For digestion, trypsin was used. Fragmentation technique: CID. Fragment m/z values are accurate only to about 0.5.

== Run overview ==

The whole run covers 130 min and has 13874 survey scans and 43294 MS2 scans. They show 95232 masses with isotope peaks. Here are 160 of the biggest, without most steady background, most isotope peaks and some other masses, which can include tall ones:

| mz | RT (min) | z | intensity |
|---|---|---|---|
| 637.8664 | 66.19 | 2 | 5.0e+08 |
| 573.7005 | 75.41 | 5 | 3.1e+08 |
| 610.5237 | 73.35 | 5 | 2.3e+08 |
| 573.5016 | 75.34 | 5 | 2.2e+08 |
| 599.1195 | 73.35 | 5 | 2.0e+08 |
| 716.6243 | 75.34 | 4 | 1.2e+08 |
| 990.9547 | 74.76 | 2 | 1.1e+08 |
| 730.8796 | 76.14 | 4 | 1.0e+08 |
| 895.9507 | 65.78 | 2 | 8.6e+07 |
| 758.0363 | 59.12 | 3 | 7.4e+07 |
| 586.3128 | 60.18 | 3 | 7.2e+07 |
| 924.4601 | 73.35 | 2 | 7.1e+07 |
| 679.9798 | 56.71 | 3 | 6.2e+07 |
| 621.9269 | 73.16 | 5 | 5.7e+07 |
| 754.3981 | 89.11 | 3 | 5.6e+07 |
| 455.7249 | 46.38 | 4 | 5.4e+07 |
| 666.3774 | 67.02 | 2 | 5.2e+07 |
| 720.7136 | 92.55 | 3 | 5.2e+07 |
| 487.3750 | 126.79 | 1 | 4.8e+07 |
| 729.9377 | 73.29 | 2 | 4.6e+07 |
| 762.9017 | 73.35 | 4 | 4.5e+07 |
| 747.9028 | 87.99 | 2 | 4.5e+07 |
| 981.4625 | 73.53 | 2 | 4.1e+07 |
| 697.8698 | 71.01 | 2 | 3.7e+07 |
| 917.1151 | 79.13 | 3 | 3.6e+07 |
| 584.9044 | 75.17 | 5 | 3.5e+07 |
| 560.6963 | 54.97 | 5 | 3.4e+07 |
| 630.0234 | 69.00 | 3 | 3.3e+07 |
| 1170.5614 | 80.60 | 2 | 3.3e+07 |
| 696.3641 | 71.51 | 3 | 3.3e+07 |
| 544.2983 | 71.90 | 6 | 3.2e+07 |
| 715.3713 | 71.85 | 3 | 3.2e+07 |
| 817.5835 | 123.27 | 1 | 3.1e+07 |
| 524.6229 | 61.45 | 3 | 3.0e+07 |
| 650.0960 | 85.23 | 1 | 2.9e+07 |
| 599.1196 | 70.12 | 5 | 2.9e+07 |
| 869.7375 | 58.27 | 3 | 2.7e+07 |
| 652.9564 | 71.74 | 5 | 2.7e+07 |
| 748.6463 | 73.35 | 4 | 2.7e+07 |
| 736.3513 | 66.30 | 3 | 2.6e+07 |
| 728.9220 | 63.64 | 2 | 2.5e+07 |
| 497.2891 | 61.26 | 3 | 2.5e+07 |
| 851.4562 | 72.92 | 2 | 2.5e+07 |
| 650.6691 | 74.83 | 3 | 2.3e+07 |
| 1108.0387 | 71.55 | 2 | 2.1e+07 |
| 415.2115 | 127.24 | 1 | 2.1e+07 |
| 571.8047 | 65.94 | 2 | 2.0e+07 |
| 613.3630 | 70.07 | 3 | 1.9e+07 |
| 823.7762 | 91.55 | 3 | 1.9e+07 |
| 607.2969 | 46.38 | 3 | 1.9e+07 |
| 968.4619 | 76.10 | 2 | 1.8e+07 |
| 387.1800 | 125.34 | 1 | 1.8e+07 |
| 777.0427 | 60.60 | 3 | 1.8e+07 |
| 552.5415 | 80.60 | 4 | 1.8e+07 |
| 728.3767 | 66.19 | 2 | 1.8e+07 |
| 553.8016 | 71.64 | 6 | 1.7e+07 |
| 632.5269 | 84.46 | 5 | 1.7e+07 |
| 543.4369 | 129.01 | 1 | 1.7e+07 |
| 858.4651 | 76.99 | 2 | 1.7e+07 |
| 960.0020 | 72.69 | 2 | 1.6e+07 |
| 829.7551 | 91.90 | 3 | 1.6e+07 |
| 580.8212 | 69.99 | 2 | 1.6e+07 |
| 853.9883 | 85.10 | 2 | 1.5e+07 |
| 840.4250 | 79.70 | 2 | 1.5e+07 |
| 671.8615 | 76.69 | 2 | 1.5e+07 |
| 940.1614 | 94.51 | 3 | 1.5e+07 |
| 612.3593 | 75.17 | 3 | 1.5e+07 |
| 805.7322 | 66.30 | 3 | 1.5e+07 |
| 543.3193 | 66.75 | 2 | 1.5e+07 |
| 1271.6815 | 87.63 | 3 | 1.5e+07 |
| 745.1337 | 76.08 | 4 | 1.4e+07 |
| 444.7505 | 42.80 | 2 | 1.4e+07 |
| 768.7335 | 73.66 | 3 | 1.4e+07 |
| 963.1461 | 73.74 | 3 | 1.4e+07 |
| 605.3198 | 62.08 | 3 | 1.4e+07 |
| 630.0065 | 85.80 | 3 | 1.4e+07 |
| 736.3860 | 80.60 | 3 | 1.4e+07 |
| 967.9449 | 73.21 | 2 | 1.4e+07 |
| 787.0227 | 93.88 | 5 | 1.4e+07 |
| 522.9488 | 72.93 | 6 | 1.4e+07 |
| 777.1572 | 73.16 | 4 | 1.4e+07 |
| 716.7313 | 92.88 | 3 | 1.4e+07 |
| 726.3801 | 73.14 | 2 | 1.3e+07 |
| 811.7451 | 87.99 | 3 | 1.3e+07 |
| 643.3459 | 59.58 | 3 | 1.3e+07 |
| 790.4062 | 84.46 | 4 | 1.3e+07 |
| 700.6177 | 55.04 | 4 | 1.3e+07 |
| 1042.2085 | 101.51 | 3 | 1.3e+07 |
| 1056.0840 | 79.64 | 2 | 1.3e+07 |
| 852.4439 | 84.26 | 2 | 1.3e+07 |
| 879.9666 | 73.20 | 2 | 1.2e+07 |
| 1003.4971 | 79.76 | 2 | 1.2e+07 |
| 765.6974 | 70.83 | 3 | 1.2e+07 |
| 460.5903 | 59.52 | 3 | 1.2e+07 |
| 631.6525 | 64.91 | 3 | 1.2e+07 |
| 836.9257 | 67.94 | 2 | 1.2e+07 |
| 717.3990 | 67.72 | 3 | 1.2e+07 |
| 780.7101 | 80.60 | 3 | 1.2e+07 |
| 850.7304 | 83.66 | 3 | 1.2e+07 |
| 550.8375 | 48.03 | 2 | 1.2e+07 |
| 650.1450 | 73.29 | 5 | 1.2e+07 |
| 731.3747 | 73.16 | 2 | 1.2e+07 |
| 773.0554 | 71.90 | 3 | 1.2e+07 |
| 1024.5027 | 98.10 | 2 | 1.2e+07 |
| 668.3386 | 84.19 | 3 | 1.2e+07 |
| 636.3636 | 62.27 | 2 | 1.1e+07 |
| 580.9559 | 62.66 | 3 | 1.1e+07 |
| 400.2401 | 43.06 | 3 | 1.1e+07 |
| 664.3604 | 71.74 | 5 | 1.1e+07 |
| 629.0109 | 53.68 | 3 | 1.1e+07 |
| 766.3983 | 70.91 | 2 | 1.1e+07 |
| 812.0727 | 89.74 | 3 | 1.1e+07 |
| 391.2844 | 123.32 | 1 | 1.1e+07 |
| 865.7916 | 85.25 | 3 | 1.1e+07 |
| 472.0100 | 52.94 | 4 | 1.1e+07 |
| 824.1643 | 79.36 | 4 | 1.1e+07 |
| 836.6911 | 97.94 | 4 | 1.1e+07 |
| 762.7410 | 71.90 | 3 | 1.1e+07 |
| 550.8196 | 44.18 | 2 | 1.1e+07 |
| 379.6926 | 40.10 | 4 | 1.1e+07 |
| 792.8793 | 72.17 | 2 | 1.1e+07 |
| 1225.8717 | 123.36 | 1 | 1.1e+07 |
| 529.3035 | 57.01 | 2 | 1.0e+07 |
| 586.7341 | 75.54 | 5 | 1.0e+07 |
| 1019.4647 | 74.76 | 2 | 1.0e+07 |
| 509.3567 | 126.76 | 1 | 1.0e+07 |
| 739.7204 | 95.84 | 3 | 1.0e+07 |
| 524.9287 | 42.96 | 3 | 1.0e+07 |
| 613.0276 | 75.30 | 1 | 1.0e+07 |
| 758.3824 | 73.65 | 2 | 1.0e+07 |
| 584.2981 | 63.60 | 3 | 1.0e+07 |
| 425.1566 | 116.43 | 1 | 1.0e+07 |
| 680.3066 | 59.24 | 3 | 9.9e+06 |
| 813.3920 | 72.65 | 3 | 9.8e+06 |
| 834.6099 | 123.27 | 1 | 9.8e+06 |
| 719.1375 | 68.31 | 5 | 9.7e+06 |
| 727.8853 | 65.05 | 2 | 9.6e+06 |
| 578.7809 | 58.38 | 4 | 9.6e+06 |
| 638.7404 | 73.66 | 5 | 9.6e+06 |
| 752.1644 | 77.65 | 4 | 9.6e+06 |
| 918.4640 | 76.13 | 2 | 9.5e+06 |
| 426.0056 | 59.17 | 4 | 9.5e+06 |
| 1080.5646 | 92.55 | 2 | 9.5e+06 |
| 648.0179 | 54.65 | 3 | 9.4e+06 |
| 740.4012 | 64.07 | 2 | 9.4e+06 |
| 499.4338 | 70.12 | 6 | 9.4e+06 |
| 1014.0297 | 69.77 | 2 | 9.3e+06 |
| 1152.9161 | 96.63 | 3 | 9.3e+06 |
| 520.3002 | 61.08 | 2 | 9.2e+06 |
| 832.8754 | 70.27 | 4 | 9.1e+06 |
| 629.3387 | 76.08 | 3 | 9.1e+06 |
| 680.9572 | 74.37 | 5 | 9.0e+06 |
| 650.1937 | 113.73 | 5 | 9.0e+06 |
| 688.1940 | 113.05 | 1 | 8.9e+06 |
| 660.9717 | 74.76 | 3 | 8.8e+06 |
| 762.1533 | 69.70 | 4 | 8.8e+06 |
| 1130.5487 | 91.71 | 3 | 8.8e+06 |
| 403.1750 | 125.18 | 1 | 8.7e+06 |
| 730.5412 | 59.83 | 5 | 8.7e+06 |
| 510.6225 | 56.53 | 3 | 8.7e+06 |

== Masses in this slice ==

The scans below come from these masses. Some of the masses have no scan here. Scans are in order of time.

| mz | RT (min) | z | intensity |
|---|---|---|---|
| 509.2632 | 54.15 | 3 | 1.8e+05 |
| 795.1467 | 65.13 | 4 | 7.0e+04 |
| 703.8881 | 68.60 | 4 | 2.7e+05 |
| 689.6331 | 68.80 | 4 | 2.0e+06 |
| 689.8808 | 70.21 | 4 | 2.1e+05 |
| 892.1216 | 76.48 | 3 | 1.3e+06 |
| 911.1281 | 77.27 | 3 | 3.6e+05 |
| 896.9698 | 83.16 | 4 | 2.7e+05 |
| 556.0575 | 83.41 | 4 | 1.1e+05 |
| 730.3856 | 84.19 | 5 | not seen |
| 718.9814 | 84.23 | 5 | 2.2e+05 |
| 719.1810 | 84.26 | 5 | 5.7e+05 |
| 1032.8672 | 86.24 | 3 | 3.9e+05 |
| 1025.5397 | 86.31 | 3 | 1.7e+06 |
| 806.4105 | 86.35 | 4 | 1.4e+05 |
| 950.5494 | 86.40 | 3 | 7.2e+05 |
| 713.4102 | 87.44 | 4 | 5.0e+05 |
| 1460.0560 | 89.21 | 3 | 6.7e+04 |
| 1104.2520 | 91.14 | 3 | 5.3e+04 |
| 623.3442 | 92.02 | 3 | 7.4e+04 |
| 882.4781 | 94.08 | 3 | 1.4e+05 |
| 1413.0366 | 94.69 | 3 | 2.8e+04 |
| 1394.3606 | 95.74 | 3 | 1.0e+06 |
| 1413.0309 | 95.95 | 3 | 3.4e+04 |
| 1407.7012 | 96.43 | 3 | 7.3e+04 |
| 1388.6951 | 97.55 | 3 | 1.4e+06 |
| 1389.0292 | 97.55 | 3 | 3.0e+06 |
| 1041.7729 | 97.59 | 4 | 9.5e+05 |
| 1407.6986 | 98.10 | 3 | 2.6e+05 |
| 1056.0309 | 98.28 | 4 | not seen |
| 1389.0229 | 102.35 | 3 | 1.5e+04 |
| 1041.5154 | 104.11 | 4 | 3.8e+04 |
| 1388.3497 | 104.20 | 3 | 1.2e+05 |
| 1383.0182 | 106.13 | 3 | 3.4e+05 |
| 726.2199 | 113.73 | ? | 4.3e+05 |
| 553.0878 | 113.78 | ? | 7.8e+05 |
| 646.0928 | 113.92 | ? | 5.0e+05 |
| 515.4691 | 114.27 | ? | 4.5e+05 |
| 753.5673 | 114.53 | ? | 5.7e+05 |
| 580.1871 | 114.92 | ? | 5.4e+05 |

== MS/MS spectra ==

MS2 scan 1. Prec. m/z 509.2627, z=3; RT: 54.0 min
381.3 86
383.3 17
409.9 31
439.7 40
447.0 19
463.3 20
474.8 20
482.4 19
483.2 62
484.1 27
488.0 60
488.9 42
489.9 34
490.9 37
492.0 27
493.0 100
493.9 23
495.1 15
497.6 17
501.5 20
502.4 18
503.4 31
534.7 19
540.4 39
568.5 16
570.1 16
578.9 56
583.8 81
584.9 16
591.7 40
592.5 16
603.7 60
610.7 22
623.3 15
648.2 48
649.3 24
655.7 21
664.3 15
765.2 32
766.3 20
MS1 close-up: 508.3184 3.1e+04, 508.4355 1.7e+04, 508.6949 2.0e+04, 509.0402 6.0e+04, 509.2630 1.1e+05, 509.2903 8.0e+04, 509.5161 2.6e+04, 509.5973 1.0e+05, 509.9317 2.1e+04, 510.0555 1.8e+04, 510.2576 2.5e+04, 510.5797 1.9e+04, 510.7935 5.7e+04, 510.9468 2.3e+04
Peak annotations: no ion series assigned
Best hit: none found

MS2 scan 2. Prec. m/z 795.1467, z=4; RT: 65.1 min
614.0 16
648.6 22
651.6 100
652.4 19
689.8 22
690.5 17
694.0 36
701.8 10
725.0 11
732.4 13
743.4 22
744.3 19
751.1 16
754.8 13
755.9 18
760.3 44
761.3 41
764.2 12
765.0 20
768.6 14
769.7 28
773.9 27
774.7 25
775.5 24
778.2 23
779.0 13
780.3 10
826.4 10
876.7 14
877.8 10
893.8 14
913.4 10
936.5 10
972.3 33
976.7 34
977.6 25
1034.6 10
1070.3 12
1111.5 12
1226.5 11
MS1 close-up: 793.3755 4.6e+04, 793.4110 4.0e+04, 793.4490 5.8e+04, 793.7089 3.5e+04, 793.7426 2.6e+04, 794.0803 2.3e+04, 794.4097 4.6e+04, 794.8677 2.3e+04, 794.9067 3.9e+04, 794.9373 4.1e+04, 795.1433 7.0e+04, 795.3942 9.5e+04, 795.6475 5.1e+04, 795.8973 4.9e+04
Peak annotations: no ion series assigned
Best hit: unknown

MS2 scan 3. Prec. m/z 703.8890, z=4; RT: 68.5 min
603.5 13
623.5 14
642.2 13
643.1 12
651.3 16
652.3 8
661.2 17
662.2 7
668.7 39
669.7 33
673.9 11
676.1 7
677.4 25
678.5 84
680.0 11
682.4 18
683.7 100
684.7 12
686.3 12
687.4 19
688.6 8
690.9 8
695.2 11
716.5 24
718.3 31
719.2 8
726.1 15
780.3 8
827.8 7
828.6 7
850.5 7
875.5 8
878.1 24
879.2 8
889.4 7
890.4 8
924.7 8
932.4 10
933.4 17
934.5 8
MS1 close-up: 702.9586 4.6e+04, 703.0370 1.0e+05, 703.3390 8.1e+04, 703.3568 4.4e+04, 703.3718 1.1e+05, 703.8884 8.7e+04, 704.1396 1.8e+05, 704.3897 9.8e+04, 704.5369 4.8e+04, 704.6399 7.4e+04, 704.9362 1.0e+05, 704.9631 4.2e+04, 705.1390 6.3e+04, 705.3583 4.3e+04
Peak annotations:
678.5  b5+
716.5  b12++
878.1  b15++
661.2  y6+ or b5-NH3+
718.3  b19+++ or b6-NH3+
Best hit: (+57.02)-ELHIQGNRLTVLPPELGNLDLTGQK 25%; ELH(+57.02)IQGNRLTVLPPELGNLDLTGQK 10%

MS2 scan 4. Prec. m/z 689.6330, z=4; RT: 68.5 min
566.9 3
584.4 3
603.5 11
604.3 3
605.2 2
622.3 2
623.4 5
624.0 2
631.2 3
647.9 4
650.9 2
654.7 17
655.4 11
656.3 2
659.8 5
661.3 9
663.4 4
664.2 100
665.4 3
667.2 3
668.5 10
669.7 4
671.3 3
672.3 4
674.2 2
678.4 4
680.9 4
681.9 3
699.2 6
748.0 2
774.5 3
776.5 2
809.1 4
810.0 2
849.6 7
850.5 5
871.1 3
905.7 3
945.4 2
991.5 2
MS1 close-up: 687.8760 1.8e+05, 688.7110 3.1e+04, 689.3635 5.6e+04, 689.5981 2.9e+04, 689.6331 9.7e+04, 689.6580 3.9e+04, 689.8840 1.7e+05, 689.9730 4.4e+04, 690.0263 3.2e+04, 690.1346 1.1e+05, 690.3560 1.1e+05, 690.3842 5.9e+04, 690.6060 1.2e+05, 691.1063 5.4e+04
Peak annotations:
661.3  y6+
678.4  b6+
Best hit: ELHIQGNRLTVLPPELGNLDLTGQK 90%

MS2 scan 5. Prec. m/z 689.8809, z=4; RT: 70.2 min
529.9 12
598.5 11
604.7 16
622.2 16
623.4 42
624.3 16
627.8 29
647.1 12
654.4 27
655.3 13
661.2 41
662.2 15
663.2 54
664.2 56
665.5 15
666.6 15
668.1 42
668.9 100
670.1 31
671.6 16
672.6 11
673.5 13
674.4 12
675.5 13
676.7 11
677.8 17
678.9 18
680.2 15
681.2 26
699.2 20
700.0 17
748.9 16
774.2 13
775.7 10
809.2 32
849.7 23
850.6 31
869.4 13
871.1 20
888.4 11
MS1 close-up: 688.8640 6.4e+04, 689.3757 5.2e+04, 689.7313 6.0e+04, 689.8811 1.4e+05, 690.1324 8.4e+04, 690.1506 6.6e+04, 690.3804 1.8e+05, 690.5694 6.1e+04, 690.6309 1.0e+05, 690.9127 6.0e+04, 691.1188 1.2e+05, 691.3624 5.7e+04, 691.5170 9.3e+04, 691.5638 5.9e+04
Peak annotations: no ion series assigned
Best hit: unidentified

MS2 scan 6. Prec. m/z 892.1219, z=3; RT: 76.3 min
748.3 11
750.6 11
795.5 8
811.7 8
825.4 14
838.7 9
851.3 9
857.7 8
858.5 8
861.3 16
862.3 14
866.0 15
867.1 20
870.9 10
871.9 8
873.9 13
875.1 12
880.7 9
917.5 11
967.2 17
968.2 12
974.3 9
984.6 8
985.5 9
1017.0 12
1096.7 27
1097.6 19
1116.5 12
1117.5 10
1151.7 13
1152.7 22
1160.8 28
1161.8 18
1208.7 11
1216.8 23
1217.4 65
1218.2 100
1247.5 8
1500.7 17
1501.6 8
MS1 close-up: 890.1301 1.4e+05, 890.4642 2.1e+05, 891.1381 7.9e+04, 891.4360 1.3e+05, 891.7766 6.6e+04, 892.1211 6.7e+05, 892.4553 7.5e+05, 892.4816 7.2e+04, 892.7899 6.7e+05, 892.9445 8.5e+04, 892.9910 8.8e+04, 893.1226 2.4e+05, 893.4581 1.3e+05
Peak annotations:
748.3  y6+
861.3  y7+
974.3  y8+
1247.5  y11+
795.5  y14++
917.5  y16++
967.2  y17++
1017.0  y18++
1096.7  y19++
1160.8  y20++
1217.4  y21++
851.3  b15++
Best hit: LQIQC(+57.02)VVEDDKVGTDLLEEEITK 99%

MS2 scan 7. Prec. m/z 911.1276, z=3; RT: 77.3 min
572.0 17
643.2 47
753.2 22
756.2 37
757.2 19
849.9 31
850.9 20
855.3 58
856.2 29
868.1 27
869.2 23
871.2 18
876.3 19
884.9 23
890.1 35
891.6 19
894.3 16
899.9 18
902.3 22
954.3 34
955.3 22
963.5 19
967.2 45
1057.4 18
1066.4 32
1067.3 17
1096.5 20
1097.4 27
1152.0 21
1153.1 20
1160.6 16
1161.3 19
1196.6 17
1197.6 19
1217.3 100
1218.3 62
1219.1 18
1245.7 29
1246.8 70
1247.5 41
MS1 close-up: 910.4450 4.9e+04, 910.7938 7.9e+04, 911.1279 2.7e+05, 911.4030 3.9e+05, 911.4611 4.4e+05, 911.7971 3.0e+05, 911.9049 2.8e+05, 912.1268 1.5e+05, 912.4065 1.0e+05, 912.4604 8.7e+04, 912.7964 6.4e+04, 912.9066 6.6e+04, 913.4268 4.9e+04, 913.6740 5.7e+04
Peak annotations:
1247.5  y11+
967.2  y17++
1096.5  y19++
1160.6  y20++
1217.3  y21++
1057.4  b18++
Best hit: (+57.02)-LQIQC(+57.02)VVEDDKVGTDLLEEEITK 30%

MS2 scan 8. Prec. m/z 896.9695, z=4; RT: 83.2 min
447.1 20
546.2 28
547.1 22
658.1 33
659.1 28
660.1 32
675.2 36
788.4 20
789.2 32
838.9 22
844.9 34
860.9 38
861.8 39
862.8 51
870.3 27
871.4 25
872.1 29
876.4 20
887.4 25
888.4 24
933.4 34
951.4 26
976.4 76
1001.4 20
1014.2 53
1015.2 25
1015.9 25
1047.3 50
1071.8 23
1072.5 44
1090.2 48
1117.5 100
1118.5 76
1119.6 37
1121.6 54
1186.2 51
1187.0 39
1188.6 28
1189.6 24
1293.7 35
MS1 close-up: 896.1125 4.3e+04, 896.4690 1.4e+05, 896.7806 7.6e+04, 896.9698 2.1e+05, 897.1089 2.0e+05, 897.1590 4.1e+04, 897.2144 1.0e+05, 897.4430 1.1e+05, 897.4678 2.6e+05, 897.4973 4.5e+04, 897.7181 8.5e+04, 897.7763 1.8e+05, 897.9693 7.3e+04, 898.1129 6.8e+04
Peak annotations:
447.1  y4+
546.2  y5+
788.4  y7+
887.4  y8+
1072.5  y20++
838.9  b23+++
862.8  b24+++
933.4  b26+++
976.4  b27+++
1014.2  b28+++
1047.3  b29+++
1090.2  b30+++
870.3  y8-NH3+
1188.6  a11+
Best hit: LVWVPSDKSGFEPASLKEEVGEEAIVELVENGK 35%; LVWVPSSKNGFEPASLKEEVGEEAIVELVENGK selected as M+1 35%

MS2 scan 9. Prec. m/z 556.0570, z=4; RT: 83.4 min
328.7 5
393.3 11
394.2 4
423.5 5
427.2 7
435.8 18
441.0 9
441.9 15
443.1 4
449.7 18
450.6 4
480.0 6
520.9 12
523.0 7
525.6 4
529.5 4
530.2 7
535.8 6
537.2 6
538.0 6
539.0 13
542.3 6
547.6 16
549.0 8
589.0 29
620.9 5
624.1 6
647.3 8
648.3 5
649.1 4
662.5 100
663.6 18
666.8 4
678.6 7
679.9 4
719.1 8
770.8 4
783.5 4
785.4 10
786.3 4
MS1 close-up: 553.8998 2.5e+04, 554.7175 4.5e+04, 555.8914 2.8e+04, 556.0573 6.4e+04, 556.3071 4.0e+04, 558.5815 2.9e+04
Peak annotations:
530.2  y4+
589.0  y9++
441.9  y10+++
783.5  y12++
542.3  b5+
393.3  b7++ or y6++
449.7  b8++ or y7++
662.5  y10++ or b11++
785.4  y6+ or b7+
Best hit: SKINVNEIFYDLVRQINR 99%

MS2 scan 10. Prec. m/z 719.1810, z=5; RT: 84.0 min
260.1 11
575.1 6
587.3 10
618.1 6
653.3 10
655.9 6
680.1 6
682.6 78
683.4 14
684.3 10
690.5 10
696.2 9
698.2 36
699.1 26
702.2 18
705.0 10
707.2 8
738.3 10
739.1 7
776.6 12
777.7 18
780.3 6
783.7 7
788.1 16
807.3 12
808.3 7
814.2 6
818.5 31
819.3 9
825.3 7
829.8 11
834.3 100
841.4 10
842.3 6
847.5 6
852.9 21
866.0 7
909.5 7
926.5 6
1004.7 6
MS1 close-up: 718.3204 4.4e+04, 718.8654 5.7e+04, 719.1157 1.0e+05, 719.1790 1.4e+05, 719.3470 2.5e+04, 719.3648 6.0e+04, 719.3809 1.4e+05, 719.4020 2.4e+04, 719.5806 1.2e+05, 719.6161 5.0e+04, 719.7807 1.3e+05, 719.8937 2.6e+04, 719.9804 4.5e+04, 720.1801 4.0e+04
Peak annotations:
260.1  y2+
653.3  y17+++
696.2  y18+++
788.1  y20+++
807.3  y21+++
698.2  b6+
587.3  b10++
818.5  b14++
847.5  b22+++
Best hit: ALHYGREC(+57.02)AN(+0.98)GYLELLDHVLLTLQKPNPDLK 35%

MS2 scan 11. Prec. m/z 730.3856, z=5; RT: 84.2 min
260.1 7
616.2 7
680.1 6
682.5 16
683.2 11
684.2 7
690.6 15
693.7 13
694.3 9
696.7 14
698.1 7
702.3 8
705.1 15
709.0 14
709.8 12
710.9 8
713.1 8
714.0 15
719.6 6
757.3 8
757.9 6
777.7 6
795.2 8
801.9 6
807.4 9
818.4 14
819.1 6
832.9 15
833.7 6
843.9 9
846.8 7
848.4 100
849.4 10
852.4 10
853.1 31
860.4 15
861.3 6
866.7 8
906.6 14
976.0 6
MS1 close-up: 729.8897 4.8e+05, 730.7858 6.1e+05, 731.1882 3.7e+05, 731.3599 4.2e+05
Peak annotations: no ion series assigned
Best hit: none found

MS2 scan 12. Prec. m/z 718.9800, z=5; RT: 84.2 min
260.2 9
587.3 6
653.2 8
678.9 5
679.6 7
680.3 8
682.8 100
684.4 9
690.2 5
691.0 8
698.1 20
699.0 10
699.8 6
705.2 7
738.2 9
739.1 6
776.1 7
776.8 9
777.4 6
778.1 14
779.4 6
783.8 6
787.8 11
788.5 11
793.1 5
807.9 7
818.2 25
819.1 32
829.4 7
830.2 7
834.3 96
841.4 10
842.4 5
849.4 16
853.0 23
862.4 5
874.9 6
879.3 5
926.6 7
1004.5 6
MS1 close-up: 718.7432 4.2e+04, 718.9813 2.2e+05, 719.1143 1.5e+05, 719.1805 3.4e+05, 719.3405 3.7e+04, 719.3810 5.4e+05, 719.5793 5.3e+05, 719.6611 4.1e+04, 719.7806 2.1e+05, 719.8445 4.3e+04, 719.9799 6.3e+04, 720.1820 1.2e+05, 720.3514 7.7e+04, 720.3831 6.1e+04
Peak annotations:
260.2  y2+
653.2  y17+++
788.5  y20+++
818.2  b14++
738.2  b19+++
680.3  b6-H2O+
Best hit: ALHYGREC(+57.02)ANGYLELLDHVLLTLQKPNPDLK 90%

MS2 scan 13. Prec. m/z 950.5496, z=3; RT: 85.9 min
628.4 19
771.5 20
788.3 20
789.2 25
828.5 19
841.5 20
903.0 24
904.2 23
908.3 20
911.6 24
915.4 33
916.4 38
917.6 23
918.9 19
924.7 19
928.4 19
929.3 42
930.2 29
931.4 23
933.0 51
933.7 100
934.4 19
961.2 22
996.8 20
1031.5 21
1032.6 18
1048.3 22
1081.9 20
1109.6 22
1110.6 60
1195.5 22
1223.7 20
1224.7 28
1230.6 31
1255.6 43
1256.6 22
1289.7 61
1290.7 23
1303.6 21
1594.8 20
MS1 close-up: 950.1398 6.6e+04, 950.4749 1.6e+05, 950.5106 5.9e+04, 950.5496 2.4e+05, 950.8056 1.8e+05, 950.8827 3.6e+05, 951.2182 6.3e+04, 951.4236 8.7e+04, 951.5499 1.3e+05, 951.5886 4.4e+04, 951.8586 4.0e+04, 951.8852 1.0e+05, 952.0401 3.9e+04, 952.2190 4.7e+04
Peak annotations:
788.3  y7+
1255.6  y11+
628.4  y11++
841.5  y15++
1594.8  b14+
1031.5  b18++
771.5  y7-NH3+
911.6  a8+
1256.6  y11+ isotope
Best hit: LQILSLRDNDLISLPKEIGELTQLK 60%

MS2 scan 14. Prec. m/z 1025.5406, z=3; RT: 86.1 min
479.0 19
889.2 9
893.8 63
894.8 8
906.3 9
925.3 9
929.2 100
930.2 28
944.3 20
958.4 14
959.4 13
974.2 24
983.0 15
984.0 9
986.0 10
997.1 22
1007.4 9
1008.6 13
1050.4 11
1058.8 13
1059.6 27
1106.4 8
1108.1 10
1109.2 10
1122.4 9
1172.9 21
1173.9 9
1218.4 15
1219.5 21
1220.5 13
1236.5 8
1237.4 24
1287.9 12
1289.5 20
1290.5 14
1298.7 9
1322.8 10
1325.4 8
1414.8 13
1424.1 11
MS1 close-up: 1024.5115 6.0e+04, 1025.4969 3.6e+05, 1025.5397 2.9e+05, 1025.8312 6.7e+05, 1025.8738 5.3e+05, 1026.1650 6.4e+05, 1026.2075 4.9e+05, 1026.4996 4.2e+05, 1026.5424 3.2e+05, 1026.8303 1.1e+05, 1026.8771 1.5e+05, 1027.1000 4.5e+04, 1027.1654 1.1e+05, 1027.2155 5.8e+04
Peak annotations:
893.8  y16++
929.2  y17++
986.0  y18++
958.4  b9+
1218.4  b11+
1289.5  b12+
1290.5  b12+ isotope
Best hit: TAELSPFIVFIAPTDQGTQTEALQQLQK 90%

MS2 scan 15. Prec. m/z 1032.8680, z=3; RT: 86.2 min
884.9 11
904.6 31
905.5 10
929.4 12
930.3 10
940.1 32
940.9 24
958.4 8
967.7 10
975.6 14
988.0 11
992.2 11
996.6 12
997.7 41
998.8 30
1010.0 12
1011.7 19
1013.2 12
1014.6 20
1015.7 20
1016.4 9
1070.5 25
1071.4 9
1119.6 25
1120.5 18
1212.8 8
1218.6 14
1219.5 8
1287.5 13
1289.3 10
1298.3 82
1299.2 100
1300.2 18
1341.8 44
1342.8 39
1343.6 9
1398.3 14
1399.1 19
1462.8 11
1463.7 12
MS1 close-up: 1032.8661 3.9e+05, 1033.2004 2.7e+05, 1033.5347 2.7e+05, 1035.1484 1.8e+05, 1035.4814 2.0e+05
Peak annotations:
904.6  y16++
940.1  y17++
996.6  y18++
1070.5  y19++
1119.6  y20++
1298.3  y23++
1341.8  y24++
1398.3  y25++
1462.8  y26++
958.4  b9+
1218.6  b11+
1219.5  b11+ isotope
Best hit: TAELSPFIVFIAPTDQGTQTEALQQLQK + a sodium ion in place of a proton (+21.982 Da) (site open) 40%

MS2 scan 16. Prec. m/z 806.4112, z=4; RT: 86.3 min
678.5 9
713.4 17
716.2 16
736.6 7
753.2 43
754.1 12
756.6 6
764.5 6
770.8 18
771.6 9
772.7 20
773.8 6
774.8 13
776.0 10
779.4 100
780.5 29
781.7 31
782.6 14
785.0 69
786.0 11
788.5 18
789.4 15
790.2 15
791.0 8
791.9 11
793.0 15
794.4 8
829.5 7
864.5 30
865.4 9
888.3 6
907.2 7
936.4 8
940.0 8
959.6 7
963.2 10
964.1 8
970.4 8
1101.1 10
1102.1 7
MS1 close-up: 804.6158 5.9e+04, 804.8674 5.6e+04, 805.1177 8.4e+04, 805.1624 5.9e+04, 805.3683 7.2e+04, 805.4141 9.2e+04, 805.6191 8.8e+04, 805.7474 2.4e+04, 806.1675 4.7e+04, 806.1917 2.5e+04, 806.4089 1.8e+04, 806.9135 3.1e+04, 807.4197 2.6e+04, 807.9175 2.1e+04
Peak annotations: no ion series assigned
Best hit: no confident match

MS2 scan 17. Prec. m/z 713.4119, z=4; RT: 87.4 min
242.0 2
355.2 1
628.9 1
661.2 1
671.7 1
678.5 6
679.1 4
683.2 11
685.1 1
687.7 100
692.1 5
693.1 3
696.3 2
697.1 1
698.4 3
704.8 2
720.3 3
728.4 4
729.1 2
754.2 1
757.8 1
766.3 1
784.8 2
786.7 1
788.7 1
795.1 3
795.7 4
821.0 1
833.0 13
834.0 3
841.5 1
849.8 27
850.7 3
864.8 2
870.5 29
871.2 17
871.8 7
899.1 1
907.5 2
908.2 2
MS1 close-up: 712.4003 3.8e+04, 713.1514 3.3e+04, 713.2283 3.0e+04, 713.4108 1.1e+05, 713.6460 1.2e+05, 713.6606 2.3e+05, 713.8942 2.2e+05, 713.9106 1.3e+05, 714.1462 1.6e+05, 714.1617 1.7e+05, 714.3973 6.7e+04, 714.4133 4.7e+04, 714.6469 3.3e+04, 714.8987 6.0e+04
Peak annotations:
870.5  y23+++
698.4  b12++
Best hit: LQILSLRDN(+0.98)DLISLPKEIGELTQLK 55%; LQILSLR(+0.98)DNDLISLPKEIGELTQLK 15%; LQILSLRDNDLISLPKEIGELTQLK selected as M+1 10%

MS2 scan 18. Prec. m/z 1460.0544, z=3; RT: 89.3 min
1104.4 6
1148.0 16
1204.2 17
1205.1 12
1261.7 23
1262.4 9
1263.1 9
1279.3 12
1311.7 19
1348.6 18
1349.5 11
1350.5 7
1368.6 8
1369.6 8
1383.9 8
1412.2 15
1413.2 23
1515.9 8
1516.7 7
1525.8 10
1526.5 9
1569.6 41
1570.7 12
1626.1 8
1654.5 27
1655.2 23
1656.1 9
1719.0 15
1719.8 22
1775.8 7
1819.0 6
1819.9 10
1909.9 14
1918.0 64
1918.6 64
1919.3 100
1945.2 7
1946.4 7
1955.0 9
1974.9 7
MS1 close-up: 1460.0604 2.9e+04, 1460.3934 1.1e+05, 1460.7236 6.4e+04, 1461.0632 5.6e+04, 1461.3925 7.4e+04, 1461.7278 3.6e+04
Peak annotations:
1348.6  y11+
1148.0  y19++
1204.2  y20++
1261.7  y21++
1368.6  y23++
1412.2  y24++
1525.8  y26++
1569.6  y27++
1626.1  y28++
1654.5  y29++
1719.0  y30++
1775.8  y31++
1819.0  y32++
1918.0  y34++
1279.3  y34+++
1974.9  y35++
1383.9  y37+++
1515.9  b28++
1945.2  b35-H2O++
1349.5  y11+ isotope
Best hit: TQSNLPTSLEGLSNLSDVDLSC(+57.02)NDLTRVPEC(+57.02)LYTLPSLR 90%

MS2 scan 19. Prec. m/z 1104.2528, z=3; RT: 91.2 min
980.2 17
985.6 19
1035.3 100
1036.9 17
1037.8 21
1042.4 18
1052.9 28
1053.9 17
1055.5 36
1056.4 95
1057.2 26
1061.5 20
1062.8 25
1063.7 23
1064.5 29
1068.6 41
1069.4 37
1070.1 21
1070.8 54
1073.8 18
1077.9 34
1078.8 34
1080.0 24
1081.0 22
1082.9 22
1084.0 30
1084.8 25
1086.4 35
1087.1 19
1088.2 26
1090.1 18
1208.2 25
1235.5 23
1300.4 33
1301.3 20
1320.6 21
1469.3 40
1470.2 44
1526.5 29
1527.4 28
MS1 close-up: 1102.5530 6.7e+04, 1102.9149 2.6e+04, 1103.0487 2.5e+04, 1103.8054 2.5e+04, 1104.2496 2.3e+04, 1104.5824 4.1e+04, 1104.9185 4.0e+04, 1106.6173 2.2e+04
Peak annotations:
1320.6  y12+
1208.2  y22++
1300.4  y24++
1469.3  y27++
1526.5  y28++
Best hit: MQNPQILAALQERLDGLVDTPTGYIESLPK 60%

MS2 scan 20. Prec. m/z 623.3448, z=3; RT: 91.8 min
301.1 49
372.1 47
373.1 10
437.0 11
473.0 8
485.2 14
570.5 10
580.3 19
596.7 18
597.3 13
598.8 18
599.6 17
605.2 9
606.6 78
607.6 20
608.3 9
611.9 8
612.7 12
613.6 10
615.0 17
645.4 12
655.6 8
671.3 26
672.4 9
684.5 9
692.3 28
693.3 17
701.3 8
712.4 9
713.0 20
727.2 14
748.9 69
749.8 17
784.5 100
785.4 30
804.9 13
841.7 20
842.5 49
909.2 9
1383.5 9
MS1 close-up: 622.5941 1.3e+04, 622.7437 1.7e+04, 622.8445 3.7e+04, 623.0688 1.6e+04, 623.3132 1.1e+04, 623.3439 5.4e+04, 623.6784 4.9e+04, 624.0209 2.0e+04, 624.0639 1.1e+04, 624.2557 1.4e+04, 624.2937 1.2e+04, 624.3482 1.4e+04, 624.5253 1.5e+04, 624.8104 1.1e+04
Peak annotations: no ion series assigned
Best hit: unidentified

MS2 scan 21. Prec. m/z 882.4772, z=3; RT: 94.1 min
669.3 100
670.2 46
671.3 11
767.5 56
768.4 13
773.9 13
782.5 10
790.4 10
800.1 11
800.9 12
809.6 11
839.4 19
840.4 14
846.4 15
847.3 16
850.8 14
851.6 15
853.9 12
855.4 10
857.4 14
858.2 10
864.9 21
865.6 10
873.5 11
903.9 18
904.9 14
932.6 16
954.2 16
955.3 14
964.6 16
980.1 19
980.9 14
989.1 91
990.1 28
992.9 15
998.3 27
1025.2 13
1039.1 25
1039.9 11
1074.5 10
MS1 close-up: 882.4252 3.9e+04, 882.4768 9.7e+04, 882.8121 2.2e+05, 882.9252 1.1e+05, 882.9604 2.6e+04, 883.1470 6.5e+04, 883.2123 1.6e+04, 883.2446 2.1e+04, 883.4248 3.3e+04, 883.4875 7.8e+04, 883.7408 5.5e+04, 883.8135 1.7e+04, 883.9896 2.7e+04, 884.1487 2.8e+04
Peak annotations:
669.3  y6+
782.5  y7+
839.4  y8+
846.4  b15++
903.9  b16++
932.6  b17++
989.1  b18++
670.2  y6+ isotope
Best hit: ELKN(+0.98)GSLFEADFILLDGIPANVIR 50%

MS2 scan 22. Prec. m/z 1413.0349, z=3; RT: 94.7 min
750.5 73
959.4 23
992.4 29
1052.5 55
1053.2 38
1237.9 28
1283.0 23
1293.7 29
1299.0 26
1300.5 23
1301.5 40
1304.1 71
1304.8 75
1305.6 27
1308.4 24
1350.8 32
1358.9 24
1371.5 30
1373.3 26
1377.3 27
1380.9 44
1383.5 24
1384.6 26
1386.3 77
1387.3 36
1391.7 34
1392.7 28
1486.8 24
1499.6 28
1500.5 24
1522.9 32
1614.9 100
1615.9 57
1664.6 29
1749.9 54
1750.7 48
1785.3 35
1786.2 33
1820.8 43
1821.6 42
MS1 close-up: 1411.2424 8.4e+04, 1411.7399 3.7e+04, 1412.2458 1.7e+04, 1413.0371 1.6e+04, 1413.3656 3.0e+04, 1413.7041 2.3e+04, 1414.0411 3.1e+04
Peak annotations:
1499.6  y12+
750.5  y12++
959.4  y16++
1052.5  y18++
1293.7  y22++
1486.8  y26++
1664.6  y30++
1749.9  y32++
1785.3  y33++
1820.8  y34++
1384.6  y11-H2O+
992.4  b10-NH3+
1391.7  b15-H2O+
1614.9  y13+ or y29++
1500.5  y12+ isotope
Best hit: QNLLQAAGNVGQASGELLQQIGESDTDPH(+57.02)FQDVLM(+15.99)QLAK 20%; QNLLQAAGNVGQASGELLQQIGESDTDPHFQD(+57.02)VLM(+15.99)QLAK 5%; QNLLQAAGNVGQASGELLQQIGESD(+57.02)TDPHFQDVLM(+15.99)QLAK 5%

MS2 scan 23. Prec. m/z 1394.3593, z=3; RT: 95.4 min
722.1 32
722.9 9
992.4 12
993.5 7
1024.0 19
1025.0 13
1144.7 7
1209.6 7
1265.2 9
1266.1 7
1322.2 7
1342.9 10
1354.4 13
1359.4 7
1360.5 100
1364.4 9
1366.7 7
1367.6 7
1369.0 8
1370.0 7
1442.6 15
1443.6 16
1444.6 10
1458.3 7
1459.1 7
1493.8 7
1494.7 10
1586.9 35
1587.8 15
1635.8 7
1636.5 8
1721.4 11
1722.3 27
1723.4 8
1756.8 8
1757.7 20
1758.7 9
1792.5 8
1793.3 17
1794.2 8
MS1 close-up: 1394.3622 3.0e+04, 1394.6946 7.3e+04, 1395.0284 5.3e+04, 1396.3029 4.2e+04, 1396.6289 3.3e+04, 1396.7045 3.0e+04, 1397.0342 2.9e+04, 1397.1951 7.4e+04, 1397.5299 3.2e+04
Peak annotations:
1442.6  y12+
722.1  y12++
1024.0  y18++
1144.7  y20++
1265.2  y22++
1458.3  y26++
1493.8  y27++
1635.8  y30++
1721.4  y32++
1792.5  y34++
992.4  b10-NH3+
1360.5  b27-H2O++
1722.3  b33-H2O++
1756.8  y33++ or y15-NH3+
993.5  b10-NH3+ isotope
1443.6  y12+ isotope
Best hit: QNLLQAAGNVGQASGELLQQIGESDTDPHFQDVLM(+15.99)QLAK selected as M+1 80%

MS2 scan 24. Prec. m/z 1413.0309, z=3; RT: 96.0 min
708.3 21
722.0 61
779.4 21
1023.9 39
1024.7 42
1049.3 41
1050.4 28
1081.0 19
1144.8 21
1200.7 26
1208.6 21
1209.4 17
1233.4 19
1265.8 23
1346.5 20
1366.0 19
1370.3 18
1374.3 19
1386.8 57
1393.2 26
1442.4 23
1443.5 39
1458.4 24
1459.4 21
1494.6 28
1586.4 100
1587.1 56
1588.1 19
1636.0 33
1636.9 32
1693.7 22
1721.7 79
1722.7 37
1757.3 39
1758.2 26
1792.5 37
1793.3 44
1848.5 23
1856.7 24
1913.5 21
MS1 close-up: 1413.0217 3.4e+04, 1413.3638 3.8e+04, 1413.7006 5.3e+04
Peak annotations:
722.0  y12++
1023.9  y18++
1081.0  y19++
1144.8  y20++
1458.4  y26++
1586.4  y29++
1636.0  y30++
1721.7  y32++
1757.3  y33++
1792.5  y34++
1856.7  y35++
708.3  b6-NH3+
779.4  b7-NH3+ or y13++
1208.6  y10+ or y21++
Best hit: (+57.02)-QNLLQAAGNVGQASGELLQQIGESDTDPHFQDVLM(+15.99)QLAK 30%

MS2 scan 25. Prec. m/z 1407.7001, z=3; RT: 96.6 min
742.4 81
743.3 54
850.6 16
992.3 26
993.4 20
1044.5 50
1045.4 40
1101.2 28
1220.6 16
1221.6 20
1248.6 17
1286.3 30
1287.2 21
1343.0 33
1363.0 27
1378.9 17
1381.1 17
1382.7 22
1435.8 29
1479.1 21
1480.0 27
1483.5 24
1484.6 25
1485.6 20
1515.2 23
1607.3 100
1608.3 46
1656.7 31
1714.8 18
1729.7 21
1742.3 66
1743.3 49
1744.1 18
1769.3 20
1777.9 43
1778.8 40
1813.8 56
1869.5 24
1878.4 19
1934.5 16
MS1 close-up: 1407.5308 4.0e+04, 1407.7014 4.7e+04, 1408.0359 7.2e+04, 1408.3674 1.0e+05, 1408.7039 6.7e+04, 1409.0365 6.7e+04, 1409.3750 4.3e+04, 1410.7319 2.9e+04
Peak annotations: no ion series assigned
Best hit: none found

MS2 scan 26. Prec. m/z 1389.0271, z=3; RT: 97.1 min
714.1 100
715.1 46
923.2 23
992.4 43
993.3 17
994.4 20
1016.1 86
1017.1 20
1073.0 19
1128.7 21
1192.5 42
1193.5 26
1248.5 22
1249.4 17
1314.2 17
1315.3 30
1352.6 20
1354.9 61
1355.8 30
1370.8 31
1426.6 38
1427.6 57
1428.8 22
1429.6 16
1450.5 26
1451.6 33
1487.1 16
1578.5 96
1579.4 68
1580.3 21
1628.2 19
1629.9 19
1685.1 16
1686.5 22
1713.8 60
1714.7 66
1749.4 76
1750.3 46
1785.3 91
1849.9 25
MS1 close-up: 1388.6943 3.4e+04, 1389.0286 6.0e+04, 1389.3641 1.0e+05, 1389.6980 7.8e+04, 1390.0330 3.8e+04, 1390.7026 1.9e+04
Peak annotations:
1427.6  y12+
1073.0  y19++
1314.2  y23++
1450.5  y26++
1578.5  y29++
1628.2  y30++
1685.1  y31++
1713.8  y32++
1749.4  y33++
1785.3  y34++
1352.6  b14+
1487.1  b29++
1248.5  b13-NH3+ or y22-H2O++
1428.8  y12+ isotope
Best hit: QNLLQAAGNVGQASGELLQQIGESDTDPHFQDVLMQ(+0.98)LAK 30%; QNLLQAAGNVGQASGELLQQIGESDTDPHFQ(+0.98)DVLMQLAK 25%; QNLLQAAGNVGQASGELLQQ(+0.98)IGESDTDPHFQDVLMQLAK 10%; QNLLQAAGNVGQASGELLQ(+0.98)QIGESDTDPHFQDVLMQLAK 10%

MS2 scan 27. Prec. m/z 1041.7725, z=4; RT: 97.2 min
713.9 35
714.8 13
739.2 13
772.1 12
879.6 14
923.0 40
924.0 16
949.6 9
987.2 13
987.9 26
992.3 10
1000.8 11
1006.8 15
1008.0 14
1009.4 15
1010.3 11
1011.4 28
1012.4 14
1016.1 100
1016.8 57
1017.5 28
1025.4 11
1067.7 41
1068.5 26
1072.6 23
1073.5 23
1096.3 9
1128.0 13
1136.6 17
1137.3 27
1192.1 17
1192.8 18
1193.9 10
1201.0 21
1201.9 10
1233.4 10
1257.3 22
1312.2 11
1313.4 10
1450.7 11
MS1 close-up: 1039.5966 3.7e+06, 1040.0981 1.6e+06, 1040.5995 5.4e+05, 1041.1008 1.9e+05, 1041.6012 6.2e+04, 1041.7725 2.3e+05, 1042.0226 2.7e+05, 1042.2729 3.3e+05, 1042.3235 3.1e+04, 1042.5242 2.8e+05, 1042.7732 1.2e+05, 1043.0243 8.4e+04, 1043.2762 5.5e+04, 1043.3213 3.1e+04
Peak annotations:
713.9  y12++
879.6  y15++
923.0  y16++
1016.1  y18++
1072.6  y19++
1136.6  y20++
1201.0  y21++
1257.3  y22++
739.2  b7+
1009.4  b10+
1011.4  b20++
1067.7  b21++
1096.3  b22++
1312.2  b26++
992.3  b10-NH3+
1010.3  b10+ isotope
Best hit: QNLLQAAGNVGQASGELLQQIGESDTDPHFQDVLMQLAK 90%

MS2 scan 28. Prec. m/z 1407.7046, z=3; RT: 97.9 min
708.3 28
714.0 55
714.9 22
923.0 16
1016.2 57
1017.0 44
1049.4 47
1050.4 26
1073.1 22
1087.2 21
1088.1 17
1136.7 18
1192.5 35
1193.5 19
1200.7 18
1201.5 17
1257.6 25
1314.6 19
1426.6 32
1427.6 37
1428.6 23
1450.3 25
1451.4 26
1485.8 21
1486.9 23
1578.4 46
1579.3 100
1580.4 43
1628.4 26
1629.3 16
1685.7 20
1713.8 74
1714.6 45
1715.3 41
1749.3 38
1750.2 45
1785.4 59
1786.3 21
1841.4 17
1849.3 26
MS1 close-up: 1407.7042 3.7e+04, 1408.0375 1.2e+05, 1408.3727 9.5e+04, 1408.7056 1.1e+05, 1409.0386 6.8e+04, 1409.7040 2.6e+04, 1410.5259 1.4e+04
Peak annotations:
1192.5  y10+
1426.6  y12+
714.0  y12++
923.0  y16++
1016.2  y18++
1136.7  y20++
1200.7  y21++
1257.6  y22++
1450.3  y26++
1485.8  y27++
1578.4  y29++
1713.8  y32++
1749.3  y33++
708.3  b6-NH3+
1049.4  b10-NH3+
1087.2  b21-H2O++
1050.4  b10-NH3+ isotope
1193.5  y10+ isotope
Best hit: (+57.02)-QNLLQAAGNVGQASGELLQQIGESDTDPHFQDVLMQLAK 35%

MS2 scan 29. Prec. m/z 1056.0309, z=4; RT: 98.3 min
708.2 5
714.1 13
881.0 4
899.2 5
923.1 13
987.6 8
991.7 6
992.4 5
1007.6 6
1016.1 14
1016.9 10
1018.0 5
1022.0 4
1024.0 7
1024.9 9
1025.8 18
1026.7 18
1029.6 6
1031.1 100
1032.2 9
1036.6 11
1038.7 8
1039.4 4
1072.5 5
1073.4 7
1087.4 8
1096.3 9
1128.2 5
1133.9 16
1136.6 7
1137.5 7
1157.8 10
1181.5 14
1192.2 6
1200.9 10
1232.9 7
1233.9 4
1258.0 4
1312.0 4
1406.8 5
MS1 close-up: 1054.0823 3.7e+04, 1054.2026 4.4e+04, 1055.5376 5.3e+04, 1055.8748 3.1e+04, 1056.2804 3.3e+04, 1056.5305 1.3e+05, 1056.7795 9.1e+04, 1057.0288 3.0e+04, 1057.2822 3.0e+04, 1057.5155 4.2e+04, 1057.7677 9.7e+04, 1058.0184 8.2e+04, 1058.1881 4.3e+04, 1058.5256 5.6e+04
Peak annotations:
714.1  y12++
923.1  y16++
987.6  y17++
1016.1  y18++
1072.5  y19++
1136.6  y20++
1200.9  y21++
1406.8  y25++
1096.3  b21++
Best hit: (+57.02)-QNLLQAAGNVGQASGELLQQIGESDTDPHFQDVLMQLAK 30%

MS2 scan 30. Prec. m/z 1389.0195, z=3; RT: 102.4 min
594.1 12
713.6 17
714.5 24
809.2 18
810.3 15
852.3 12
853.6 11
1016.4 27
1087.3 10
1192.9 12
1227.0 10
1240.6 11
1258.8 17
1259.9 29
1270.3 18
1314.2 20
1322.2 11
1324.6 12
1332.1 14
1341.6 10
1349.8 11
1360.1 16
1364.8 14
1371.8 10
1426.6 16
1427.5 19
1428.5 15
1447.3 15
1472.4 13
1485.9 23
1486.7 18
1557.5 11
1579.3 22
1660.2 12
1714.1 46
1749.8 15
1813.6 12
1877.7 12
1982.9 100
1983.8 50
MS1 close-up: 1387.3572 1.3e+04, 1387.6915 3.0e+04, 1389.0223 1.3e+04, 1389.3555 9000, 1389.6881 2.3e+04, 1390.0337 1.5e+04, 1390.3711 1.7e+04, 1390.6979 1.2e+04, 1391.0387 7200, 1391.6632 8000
Peak annotations:
1427.5  y12+
714.5  y12++
1016.4  y18++
1314.2  y23++
1714.1  y32++
1749.8  y33++
1087.3  b22-H2O++
1324.6  a14+
1428.5  y12+ isotope
Best hit: QNLLQAAGNVGQASGELLQQIGESDTDPHFQDVLMQ(+0.98)LAK 20%; QNLLQAAGNVGQASGELLQQIGESDTDPHFQ(+0.98)DVLMQLAK 15%

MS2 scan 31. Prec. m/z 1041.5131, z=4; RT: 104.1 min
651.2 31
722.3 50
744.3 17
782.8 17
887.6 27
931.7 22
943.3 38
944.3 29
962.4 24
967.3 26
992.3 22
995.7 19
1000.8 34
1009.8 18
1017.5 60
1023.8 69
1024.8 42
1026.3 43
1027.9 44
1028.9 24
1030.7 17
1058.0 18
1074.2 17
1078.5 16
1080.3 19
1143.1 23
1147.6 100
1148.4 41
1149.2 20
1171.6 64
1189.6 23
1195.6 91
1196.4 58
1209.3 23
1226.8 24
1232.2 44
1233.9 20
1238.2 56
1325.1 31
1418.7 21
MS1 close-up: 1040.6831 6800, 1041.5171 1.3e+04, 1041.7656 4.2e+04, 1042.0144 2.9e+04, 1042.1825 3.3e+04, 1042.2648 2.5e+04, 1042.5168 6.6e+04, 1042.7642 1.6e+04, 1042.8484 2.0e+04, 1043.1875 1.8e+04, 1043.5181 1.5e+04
Peak annotations:
887.6  y15++
995.7  y17++
1080.3  y19++
1058.0  y29+++
1171.6  y33+++
1238.2  y35+++
651.2  b6+
722.3  b7+
992.3  b10+
1078.5  b22-H2O++
1143.1  b23-H2O++
1195.6  b24++ or y34+++
Best hit: (-17.03)-QNLLQAAGNVGQASGELLQQIGESDTDPHFQDVLM(+15.99)QLAK 90%

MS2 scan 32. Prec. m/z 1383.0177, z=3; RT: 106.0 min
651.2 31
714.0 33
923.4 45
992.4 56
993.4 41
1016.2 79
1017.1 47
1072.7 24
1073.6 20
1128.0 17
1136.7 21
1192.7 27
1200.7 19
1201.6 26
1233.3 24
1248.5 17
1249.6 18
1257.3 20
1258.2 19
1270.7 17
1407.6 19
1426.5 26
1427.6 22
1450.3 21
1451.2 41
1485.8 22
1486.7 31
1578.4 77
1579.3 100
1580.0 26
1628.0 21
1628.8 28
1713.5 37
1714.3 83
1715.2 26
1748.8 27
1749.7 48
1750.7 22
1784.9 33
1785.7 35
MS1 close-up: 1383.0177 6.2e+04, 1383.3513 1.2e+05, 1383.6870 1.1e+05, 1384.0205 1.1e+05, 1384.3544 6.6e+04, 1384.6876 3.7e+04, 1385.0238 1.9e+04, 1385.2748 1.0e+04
Against scan 31, this peptide measures about 15.99 Da lighter. Shared peaks include scan 31's b6+ and b10+. Moved by the same mass, divided by the ion's charge: that scan's y19++ to 1072.7.
Peak annotations:
1192.7  y10+
1426.5  y12+
714.0  y12++
1016.2  y18++
1072.7  y19++
1136.7  y20++
1200.7  y21++
1257.3  y22++
1450.3  y26++
1485.8  y27++
1578.4  y29++
1628.0  y30++
1713.5  y32++
1748.8  y33++
651.2  b6+
992.4  b10+
1248.5  b13+
1128.0  y20-NH3++ or y20-H2O++
993.4  b10+ isotope
1427.6  y12+ isotope
Best hit: (-17.03)-QNLLQAAGNVGQASGELLQQIGESDTDPHFQDVLMQLAK 90%

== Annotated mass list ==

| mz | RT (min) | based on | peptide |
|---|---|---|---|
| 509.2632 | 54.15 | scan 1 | no label |
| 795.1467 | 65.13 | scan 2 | no label |
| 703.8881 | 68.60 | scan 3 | (+57.02)-ELHIQGNRLTVLPPELGNLDLTGQK (only a guess) |
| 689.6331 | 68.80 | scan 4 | ELHIQGNRLTVLPPELGNLDLTGQK |
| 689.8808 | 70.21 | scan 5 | no label |
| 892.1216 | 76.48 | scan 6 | LQIQC(+57.02)VVEDDKVGTDLLEEEITK |
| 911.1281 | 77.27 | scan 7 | (+57.02)-LQIQC(+57.02)VVEDDKVGTDLLEEEITK (only a guess) |
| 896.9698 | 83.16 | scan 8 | LVWVPSDKSGFEPASLKEEVGEEAIVELVENGK (only a guess) |
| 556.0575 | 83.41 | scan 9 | SKINVNEIFYDLVRQINR |
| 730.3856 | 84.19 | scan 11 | no label |
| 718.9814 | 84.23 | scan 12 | ALHYGREC(+57.02)ANGYLELLDHVLLTLQKPNPDLK |
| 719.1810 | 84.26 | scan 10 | ALHYGREC(+57.02)AN(+0.98)GYLELLDHVLLTLQKPNPDLK (only a guess) |
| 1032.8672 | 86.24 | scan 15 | TAELSPFIVFIAPTDQGTQTEALQQLQK + a sodium ion in place of a proton (+21.982 Da) (site open) (only a guess) |
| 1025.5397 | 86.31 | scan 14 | TAELSPFIVFIAPTDQGTQTEALQQLQK |
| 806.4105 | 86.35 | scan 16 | no label |
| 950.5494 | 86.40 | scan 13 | LQILSLRDNDLISLPKEIGELTQLK (uncertain) |
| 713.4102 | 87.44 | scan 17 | LQILSLRDN(+0.98)DLISLPKEIGELTQLK (uncertain) |
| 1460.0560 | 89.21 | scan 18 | TQSNLPTSLEGLSNLSDVDLSC(+57.02)NDLTRVPEC(+57.02)LYTLPSLR |
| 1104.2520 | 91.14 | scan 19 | MQNPQILAALQERLDGLVDTPTGYIESLPK (uncertain) |
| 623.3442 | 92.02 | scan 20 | no label |
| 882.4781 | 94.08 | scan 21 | ELKN(+0.98)GSLFEADFILLDGIPANVIR (only a guess) |
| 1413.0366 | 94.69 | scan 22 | QNLLQAAGNVGQASGELLQQIGESDTDPH(+57.02)FQDVLM(+15.99)QLAK (only a guess) |
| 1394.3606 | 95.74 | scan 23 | QNLLQAAGNVGQASGELLQQIGESDTDPHFQDVLM(+15.99)QLAK selected as M+1 (uncertain) |
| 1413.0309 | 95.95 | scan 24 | (+57.02)-QNLLQAAGNVGQASGELLQQIGESDTDPHFQDVLM(+15.99)QLAK (only a guess) |
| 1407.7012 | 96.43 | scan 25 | no label |
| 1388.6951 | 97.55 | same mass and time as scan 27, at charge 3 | QNLLQAAGNVGQASGELLQQIGESDTDPHFQDVLMQLAK |
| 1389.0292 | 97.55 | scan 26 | QNLLQAAGNVGQASGELLQQIGESDTDPHFQDVLMQ(+0.98)LAK (only a guess) |
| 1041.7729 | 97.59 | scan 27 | QNLLQAAGNVGQASGELLQQIGESDTDPHFQDVLMQLAK |
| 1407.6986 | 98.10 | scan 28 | (+57.02)-QNLLQAAGNVGQASGELLQQIGESDTDPHFQDVLMQLAK (only a guess) |
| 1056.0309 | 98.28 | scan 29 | (+57.02)-QNLLQAAGNVGQASGELLQQIGESDTDPHFQDVLMQLAK (only a guess) |
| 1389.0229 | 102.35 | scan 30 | QNLLQAAGNVGQASGELLQQIGESDTDPHFQDVLMQ(+0.98)LAK (only a guess) |
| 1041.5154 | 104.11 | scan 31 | (-17.03)-QNLLQAAGNVGQASGELLQQIGESDTDPHFQDVLM(+15.99)QLAK |
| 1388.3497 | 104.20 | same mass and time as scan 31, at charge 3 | (-17.03)-QNLLQAAGNVGQASGELLQQIGESDTDPHFQDVLM(+15.99)QLAK |
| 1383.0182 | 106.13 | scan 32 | (-17.03)-QNLLQAAGNVGQASGELLQQIGESDTDPHFQDVLMQLAK |
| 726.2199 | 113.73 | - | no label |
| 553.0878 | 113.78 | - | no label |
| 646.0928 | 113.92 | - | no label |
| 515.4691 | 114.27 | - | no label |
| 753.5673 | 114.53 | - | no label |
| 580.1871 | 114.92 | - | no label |